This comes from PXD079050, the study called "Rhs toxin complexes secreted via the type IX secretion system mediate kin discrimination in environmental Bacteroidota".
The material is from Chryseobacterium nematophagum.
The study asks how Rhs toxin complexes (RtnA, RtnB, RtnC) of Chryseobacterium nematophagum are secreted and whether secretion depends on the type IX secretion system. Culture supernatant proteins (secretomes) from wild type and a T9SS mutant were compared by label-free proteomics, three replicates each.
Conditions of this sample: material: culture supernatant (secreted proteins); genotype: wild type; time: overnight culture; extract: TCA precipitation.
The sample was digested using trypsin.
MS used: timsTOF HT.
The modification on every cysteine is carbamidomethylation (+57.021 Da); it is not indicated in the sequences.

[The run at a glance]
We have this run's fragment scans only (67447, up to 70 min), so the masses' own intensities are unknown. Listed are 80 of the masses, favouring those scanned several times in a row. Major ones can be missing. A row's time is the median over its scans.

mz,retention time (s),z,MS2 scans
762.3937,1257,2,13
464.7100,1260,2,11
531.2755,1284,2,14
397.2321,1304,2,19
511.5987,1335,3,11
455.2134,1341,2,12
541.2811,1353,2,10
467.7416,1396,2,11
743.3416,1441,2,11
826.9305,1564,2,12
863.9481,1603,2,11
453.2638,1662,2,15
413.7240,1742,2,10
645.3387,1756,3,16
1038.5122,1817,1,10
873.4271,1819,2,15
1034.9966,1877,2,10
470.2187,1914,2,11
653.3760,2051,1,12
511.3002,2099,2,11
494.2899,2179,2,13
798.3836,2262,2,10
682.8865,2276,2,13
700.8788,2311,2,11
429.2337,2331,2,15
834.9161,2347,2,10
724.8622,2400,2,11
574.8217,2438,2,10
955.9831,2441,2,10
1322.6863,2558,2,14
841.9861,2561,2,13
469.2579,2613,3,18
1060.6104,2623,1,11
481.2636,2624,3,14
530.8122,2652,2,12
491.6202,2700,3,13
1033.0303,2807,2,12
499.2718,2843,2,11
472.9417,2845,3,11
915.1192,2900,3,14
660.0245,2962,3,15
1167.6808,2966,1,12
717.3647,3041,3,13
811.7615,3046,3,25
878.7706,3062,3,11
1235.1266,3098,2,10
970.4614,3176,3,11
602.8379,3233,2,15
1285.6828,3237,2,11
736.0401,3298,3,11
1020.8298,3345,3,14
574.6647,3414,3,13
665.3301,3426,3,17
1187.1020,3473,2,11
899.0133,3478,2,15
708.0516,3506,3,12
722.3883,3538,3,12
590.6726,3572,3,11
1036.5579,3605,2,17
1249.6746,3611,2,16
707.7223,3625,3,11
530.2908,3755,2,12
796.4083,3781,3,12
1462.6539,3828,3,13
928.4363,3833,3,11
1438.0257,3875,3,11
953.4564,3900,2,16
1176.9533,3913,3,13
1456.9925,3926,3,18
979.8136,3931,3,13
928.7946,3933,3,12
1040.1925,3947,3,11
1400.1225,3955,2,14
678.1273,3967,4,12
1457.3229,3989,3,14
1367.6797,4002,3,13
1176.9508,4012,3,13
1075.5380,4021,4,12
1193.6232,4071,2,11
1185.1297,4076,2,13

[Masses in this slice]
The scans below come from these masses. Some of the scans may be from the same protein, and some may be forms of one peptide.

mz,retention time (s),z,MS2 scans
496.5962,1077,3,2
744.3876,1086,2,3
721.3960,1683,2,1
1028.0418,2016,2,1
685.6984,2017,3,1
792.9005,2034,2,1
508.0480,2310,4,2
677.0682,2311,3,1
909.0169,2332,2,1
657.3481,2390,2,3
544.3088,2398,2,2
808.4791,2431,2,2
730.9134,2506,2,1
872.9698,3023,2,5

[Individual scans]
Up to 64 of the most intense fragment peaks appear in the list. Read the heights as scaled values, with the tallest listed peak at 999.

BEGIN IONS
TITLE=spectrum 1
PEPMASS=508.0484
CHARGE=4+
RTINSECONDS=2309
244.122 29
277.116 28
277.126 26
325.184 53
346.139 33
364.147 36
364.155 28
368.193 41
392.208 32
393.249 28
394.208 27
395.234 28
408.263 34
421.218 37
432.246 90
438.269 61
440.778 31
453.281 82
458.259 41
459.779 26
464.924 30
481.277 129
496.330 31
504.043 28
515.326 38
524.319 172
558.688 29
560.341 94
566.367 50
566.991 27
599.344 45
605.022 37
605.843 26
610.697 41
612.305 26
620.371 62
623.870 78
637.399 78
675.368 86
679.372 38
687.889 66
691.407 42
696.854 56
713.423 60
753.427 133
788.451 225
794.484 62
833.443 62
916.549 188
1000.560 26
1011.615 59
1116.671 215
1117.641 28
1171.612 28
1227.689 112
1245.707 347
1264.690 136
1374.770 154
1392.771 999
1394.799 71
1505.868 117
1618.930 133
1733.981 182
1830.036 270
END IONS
Candidates, best first:
1. AKPNLIFESIKIDKVEGK: secure
Fragment ions:
325.184: internal-PNL
394.208: b4-NH3
432.246: y4
438.269: internal-PNLI
453.281: internal-KPNL
458.259: internal-ESIK
464.924: y12^3
515.326: y9^2
524.319: b5
560.341: y5
620.371: b6-NH3
637.399: b6
675.368: y6
687.889: y12-H2O^2
753.427: y13^2
788.451: y7
916.549: y8
1000.560: b9
1011.615: y9-H2O
1116.671: y10
1227.689: y11-H2O
1245.707: y11
1374.770: y12-H2O
1392.771: y12
1505.868: y13
1618.930: y14
1830.036: y16

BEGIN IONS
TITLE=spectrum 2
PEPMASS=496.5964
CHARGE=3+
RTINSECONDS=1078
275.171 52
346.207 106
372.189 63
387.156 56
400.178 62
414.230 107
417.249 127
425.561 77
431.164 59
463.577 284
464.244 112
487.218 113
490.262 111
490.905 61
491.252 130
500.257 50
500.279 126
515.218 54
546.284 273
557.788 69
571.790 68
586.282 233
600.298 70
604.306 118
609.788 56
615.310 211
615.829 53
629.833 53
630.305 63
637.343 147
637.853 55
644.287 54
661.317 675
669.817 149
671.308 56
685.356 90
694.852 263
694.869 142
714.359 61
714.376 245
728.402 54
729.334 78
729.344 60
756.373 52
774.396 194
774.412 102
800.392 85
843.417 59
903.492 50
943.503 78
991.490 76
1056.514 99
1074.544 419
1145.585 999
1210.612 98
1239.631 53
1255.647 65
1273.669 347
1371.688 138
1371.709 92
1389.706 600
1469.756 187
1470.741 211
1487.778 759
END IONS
Candidates, best first:
1. VDKAGDKIDEAAQK: secure
Fragment ions:
275.171: y2
346.207: y3
372.189: internal-DKAG
400.178: internal-EAAQ
414.230: b4
417.249: y4
500.257: y9-H2O^2
546.284: y5
571.790: b11^2
586.282: b6
637.343: y12^2
644.287: y6-NH3
661.317: y6
694.852: y13^2
714.376: b7
774.396: y7
1056.514: y10-H2O
1074.544: y10
1145.585: y11
1255.647: y12-H2O
1273.669: y12
1371.688: y13-NH3

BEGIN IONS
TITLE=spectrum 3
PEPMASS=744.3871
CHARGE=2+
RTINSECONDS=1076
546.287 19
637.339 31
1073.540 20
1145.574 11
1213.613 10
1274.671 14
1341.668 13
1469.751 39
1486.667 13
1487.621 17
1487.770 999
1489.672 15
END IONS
Same neutral mass as scan 2, at another charge and at about the same time. The peaks in common include scan 2's y5, y11 and y12^2.
Candidates, best first:
1. VDKAGDKIDEAAQK: probable
Fragment ions:
546.287: y5
637.339: y12^2
1145.574: y11
1213.613: b12
1341.668: b13
1487.770: precursor

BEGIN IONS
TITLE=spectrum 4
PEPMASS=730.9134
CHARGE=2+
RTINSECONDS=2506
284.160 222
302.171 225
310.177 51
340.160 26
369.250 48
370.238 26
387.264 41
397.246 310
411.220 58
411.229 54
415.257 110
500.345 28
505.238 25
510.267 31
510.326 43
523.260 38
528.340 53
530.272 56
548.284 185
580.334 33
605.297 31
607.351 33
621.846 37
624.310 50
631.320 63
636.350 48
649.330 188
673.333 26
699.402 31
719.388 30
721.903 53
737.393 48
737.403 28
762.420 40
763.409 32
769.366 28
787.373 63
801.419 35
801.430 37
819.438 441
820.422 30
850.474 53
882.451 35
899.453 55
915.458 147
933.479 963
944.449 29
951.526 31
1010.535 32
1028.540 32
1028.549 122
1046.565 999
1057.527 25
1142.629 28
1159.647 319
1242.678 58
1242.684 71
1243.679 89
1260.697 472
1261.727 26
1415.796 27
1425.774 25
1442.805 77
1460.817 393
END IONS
Candidates, best first:
1. SITILNGLTHTYK: secure
Fragment ions:
284.160: b3-H2O
302.171: b3
310.177: y2
340.160: internal-THT
387.264: a4
397.246: b4-H2O
411.220: y3
415.257: b4
500.345: a5
510.326: b5-H2O
528.340: b5
530.272: y4-H2O
548.284: y4
580.334: y10^2
621.846: y11-H2O^2
631.320: y5-H2O
649.330: y5
699.402: b7
721.903: precursor-H2O^2
762.420: y6
801.430: y7-H2O
819.438: y7
933.479: y8
1028.549: y9-H2O
1046.565: y9
1142.629: y10-NH3
1159.647: y10
1242.684: y11-H2O
1243.679: y11-NH3
1260.697: y11
1460.817: precursor

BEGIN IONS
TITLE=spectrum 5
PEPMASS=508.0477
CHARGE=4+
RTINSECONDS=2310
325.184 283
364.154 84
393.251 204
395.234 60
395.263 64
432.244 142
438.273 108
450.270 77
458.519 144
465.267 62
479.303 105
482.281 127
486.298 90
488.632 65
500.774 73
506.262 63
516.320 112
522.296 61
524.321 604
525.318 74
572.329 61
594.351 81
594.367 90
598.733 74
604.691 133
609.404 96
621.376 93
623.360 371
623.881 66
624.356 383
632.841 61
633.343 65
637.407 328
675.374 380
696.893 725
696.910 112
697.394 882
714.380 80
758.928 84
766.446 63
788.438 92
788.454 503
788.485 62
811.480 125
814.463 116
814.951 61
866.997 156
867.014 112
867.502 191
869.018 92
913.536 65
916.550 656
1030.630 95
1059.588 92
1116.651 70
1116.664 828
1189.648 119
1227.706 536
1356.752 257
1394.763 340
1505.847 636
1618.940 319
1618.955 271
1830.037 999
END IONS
Same precursor as scan 1 and at about the same time. The peaks in common include scan 1's y4, y6, y7, y8, y10, y13, y14 and y16.
Candidates, best first:
1. AKPNLIFESIKIDKVEGK: secure
Fragment ions:
364.154: internal-FES
432.244: y4
438.273: internal-PNLI
450.270: y8-NH3^2
500.774: b9^2
524.321: b5
621.376: b11^2
623.360: y11^2
637.407: b6
675.374: y6
696.893: y12^2
697.394: y12^2+i
714.380: internal-PNLIFE
788.454: y7
866.997: y15^2
867.502: y15^2+i
913.536: b16^2
916.550: y8
1116.664: y10
1227.706: y11-H2O
1505.847: y13
1618.940: y14
1830.037: y16

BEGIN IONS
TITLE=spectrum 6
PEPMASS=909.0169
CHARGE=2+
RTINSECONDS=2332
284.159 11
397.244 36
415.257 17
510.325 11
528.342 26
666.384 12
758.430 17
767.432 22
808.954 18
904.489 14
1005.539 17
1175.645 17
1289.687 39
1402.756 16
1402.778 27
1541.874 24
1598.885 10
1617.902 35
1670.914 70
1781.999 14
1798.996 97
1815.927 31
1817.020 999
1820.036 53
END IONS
Against scan 4, this peptide measures about 356.21 Da heavier. Shared peaks include scan 4's b4 and b5. Shifted by that mass: that scan's y2 to 666.384 (y5 here), y3 to 767.432 (y6 here), y4 to 904.489 (y7 here), y5 to 1005.539 (y8 here), y7 to 1175.645 (y10 here).
Candidates, best first:
1. SITILNGLTHTYKVEK: secure
Fragment ions:
284.159: b3-H2O
397.244: b4-H2O
415.257: b4
510.325: b5-H2O
528.342: b5
666.384: y5
758.430: y13^2
767.432: y6
808.954: y14^2
904.489: y7
1005.539: y8
1175.645: y10
1289.687: y11
1402.778: y12
1541.874: b14
1598.885: y14-H2O
1670.914: b15
1817.020: precursor

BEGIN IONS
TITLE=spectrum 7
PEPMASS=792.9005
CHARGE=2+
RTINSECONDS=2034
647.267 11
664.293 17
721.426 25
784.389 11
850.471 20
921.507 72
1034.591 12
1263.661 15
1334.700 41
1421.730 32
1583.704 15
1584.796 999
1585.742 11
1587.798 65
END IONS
Candidates, best first:
1. YSADNIAEGKELFK: secure
Fragment ions:
647.267: b6-NH3
664.293: b6
721.426: y6
784.389: precursor-NH3^2
850.471: y7
921.507: y8
1034.591: y9
1263.661: y11
1334.700: y12
1421.730: y13
1584.796: precursor

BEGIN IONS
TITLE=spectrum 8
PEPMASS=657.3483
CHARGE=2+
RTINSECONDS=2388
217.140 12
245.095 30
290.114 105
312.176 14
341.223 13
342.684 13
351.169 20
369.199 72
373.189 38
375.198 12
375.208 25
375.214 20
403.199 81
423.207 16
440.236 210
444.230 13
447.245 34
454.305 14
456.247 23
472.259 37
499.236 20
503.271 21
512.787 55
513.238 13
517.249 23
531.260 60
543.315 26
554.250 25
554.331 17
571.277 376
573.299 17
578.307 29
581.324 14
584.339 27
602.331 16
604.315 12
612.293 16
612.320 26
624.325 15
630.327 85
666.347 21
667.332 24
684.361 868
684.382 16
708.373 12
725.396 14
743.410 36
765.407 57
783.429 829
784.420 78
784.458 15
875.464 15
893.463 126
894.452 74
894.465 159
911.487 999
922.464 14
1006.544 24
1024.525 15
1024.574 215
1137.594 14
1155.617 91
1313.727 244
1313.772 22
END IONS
Candidates, best first:
1. IMASPLNPANSAK: uncertain
Fragment ions:
217.140: a2
290.114: internal-MAS
375.208: a4
403.199: b4
447.245: y9-H2O^2
456.247: y9^2
472.259: y5-H2O
894.465: y9-NH3
911.487: y9

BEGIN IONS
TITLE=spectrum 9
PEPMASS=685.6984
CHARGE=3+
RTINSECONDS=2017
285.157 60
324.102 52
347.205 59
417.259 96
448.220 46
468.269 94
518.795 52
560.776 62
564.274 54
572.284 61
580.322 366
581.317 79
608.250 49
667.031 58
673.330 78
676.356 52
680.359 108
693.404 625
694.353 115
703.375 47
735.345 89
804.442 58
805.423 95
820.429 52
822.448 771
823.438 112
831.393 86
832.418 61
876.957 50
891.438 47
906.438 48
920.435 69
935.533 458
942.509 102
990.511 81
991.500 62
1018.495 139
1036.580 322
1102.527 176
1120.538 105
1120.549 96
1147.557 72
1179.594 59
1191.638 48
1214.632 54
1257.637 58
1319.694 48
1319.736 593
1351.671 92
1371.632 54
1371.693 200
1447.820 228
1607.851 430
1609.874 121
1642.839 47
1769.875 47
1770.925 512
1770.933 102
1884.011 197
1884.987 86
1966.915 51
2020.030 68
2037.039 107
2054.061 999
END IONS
Candidates, best first:
1. GNLYCKPSVTIEIYNRK: secure
Fragment ions:
285.157: b3
324.102: internal-YC
347.205: y5^2
417.259: y3
448.220: b4
468.269: y7^2
518.795: y8^2
560.776: b10^2
580.322: y4
608.250: b5
673.330: b12-NH3^2
693.404: y5
804.442: y13^2
805.423: y6-NH3
822.448: y6
876.957: y14-H2O^2
920.435: b8
935.533: y7
942.509: y15^2
1036.580: y8
1102.527: b10-H2O
1120.549: b10
1319.736: y11
1447.820: y12
1607.851: y13
1770.925: y14
1884.011: y15

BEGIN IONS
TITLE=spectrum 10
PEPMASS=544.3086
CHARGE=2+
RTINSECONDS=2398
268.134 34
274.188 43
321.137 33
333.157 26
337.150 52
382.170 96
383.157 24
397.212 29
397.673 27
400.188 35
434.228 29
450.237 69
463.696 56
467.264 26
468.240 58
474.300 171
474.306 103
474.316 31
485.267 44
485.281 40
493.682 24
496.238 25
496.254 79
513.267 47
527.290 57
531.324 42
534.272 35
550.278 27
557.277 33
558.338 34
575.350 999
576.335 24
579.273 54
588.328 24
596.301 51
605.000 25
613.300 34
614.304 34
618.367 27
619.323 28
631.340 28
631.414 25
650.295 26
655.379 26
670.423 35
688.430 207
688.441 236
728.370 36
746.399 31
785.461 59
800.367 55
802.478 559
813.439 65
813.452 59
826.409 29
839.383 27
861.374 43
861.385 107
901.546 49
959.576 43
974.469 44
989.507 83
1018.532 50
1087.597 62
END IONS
Candidates, best first:
1. EGVNITSIVR: secure
Fragment ions:
268.134: b3-H2O
274.188: y2
382.170: b4-H2O
383.157: b4-NH3
400.188: b4
474.306: y4
496.238: b5-NH3
513.267: b5
575.350: y5
596.301: b6-H2O
614.304: b6
670.423: y6-H2O
688.430: y6
785.461: y7-NH3
802.478: y7
901.546: y8

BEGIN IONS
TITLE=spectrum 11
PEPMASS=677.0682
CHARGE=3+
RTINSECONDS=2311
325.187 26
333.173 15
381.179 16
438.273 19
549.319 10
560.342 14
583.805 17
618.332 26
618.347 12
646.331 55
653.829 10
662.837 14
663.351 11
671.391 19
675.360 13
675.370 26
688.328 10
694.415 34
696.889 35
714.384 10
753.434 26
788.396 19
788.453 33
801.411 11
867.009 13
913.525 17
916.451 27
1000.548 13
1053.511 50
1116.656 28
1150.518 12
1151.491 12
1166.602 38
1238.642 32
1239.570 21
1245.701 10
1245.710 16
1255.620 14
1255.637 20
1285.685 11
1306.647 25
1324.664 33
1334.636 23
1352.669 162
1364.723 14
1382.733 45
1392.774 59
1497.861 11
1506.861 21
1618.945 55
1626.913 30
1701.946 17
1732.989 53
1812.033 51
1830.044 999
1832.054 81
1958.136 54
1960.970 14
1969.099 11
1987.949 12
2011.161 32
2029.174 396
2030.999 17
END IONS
The same neutral mass as scan 1, at another charge and at about the same time. Shared peaks include that scan's y6, y7, y10, y11, y12, y13^2, y14 and y16.
Candidates, best first:
1. AKPNLIFESIKIDKVEGK: secure
Fragment ions:
325.187: internal-PNL
333.173: y3
438.273: internal-PNLI
560.342: y5
671.391: precursor-NH3^3
675.370: y6
696.889: y12^2
714.384: internal-PNLIFE
753.434: y13^2
788.453: y7
913.525: b8
1000.548: b9
1116.656: y10
1245.701: y11
1392.774: y12
1618.945: y14
1732.989: y15
1812.033: y16-H2O
1830.044: y16
1958.136: y17
2029.174: precursor

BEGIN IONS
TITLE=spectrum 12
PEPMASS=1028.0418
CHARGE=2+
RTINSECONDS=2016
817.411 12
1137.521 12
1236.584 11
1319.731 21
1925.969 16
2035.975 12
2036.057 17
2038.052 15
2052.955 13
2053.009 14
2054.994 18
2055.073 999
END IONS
Candidates, best first:
1. GNLYCKPSVTIEIYNRK: uncertain
Fragment ions:
1319.731: y11
2055.073: precursor

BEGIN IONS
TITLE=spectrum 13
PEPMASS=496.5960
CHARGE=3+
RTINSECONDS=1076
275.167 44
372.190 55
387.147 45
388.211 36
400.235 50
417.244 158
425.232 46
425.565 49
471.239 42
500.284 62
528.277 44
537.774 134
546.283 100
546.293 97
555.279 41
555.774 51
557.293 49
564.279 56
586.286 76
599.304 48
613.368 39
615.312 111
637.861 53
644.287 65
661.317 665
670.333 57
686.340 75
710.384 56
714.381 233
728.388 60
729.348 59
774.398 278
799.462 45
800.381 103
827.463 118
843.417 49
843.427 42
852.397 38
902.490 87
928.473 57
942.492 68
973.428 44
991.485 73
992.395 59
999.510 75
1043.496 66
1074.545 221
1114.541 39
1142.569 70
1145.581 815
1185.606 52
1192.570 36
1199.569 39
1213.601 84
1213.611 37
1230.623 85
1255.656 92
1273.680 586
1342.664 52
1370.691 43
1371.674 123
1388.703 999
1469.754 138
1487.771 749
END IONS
Same precursor as scan 2 and at about the same time. Recurring here: scan 2's y2, y4, y5, y6, y7, y10, y11 and y12.
Candidates, best first:
1. VDKAGDKIDEAAQK: secure
Fragment ions:
275.167: y2
372.190: internal-DKAG
417.244: y4
425.232: y12^3
425.565: y12^3+i
528.277: y5-H2O
537.774: y10^2
546.283: y5
564.279: y11-H2O^2
586.286: b6
644.287: y6-NH3
661.317: y6
686.340: y13-NH3^2
714.381: b7
774.398: y7
827.463: b8
902.490: y8
942.492: b9
999.510: y9-H2O
1074.545: y10
1142.569: b11
1145.581: y11
1185.606: a12
1213.611: b12
1255.656: y12-H2O
1273.680: y12
1370.691: y13-H2O
1371.674: y13-NH3
1388.703: y13
1487.771: precursor

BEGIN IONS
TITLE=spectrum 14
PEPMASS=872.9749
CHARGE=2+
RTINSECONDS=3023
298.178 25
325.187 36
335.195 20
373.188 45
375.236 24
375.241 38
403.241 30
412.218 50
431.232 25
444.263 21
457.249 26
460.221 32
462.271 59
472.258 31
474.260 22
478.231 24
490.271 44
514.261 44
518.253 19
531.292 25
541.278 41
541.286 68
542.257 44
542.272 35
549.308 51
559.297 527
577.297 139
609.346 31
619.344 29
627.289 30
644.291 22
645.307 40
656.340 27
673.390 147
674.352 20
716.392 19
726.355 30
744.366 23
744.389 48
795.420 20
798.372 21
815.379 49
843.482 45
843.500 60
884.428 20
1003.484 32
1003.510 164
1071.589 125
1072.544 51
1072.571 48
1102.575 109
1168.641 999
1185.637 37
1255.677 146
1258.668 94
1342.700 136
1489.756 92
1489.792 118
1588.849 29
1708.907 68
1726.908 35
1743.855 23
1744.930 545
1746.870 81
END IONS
Candidates, best first:
1. VGVFSSPPMGLLPQTSK: secure
Fragment ions:
335.195: y3
375.241: a4
403.241: b4
462.271: a5
472.258: b5-H2O
490.271: b5
549.308: a6
559.297: b6-H2O
577.297: b6
609.346: internal-PPMGLL
619.344: y12-H2O^2
656.340: b7-H2O
673.390: y6
674.352: b7
843.500: y8
884.428: b9-H2O
1071.589: y10
1072.544: b11
1168.641: y11
1185.637: b12
1255.677: y12
1342.700: y13
1489.756: y14
1588.849: y15
1744.930: precursor

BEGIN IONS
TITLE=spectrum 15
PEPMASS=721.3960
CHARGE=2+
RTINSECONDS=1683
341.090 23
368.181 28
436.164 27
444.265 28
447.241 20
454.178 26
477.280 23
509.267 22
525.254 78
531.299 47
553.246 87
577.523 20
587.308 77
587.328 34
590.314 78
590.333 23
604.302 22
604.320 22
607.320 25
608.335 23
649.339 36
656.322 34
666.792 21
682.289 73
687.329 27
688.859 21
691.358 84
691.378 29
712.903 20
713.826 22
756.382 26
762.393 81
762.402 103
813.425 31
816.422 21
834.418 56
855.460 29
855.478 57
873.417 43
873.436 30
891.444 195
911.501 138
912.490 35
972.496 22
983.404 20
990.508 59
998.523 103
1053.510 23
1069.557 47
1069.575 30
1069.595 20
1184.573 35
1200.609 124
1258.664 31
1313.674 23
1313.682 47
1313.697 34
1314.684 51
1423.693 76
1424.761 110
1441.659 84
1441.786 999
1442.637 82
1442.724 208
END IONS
Candidates, best first:
1. KIMASPLNPANSAK: probable
Fragment ions:
444.265: b4
447.241: y9-H2O^2
531.299: b5
587.308: y6
604.302: b12-NH3^2
855.478: b8
911.501: y9
998.523: y10
1069.557: y11
1200.609: y12
1313.682: y13
1314.684: y13+i
1441.786: precursor

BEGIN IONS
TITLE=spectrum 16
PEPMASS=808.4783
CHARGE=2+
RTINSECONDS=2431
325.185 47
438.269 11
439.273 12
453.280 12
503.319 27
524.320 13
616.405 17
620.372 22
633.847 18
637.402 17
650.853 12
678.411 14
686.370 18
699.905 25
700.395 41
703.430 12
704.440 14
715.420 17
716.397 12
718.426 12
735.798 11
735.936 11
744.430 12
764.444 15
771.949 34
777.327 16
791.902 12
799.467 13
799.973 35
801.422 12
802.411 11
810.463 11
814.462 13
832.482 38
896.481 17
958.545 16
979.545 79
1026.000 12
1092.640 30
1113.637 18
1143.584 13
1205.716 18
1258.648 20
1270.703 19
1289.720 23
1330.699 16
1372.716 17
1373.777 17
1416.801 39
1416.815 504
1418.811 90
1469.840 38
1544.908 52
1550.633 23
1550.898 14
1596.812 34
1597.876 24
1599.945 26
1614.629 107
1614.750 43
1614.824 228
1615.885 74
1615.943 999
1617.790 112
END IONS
Relative to scan 5, this peptide measures about 413.22 Da lighter. Recurring here: scan 5's b5 and b6. Shifted by that mass: that scan's y8 to 503.319 (y4 here), y10 to 703.430 (y6 here), y13 to 1092.640 (y9 here), y14 to 1205.716 (y10 here), y16 to 1416.815 (y12 here).
Candidates, best first:
1. AKPNLIFESIKIDK: secure
Fragment ions:
325.185: internal-PNL
438.269: internal-PNLI
453.280: internal-KPNL
503.319: y4
524.320: b5
616.405: y5
620.372: b6-NH3
637.402: b6
699.905: y12-H2O^2
700.395: y12-NH3^2
703.430: y6
764.444: y13-NH3^2
799.467: precursor-H2O^2
799.973: precursor-NH3^2
814.462: y7-H2O
832.482: y7
896.481: b8-NH3
979.545: y8
1092.640: y9
1113.637: b10
1205.716: y10
1416.815: y12
1469.840: b13
1544.908: y13
1615.943: precursor

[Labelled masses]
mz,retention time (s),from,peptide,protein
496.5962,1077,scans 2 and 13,VDKAGDKIDEAAQK,Uncharacterized protein (A0A3M7TCW2)
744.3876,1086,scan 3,VDKAGDKIDEAAQK,Uncharacterized protein (A0A3M7TCW2)
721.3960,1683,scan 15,KIMASPLNPANSAK,Cytochrome c (A0A3M7LDV7)
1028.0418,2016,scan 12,GNLYCKPSVTIEIYNRK (uncertain),"DUF3324 domain-containing protein (A0A3M7L871), if the peptide is right"
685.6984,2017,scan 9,GNLYCKPSVTIEIYNRK,DUF3324 domain-containing protein (A0A3M7L871)
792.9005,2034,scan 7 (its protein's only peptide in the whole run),YSADNIAEGKELFK,Cytochrome C (A0A3M7LET0) (rests on one peptide)
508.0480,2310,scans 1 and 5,AKPNLIFESIKIDKVEGK,DUF3324 domain-containing protein (A0A3M7L871)
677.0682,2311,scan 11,AKPNLIFESIKIDKVEGK,DUF3324 domain-containing protein (A0A3M7L871)
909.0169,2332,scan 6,SITILNGLTHTYKVEK,DUF3324 domain-containing protein (A0A3M7L871)
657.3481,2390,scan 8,IMASPLNPANSAK (uncertain),"Cytochrome c (A0A3M7LDV7), if the peptide is right"
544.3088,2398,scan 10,EGVNITSIVR,DUF3324 domain-containing protein (A0A3M7L871)
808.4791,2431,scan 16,AKPNLIFESIKIDK,DUF3324 domain-containing protein (A0A3M7L871)
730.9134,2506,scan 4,SITILNGLTHTYK,DUF3324 domain-containing protein (A0A3M7L871)
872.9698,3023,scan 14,VGVFSSPPMGLLPQTSK,DUF3324 domain-containing protein (A0A3M7L871)

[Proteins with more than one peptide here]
- Scans 1, 4, 5, 6, 9, 10, 11, 14 and 16: 7 peptides of DUF3324 domain-containing protein (D1632_18080, A0A3M7L871). These scans cover residues 21-36, 139-148, 162-179, 190-206 and 211-227 of its 266 residues. Scan 12 may belong here too.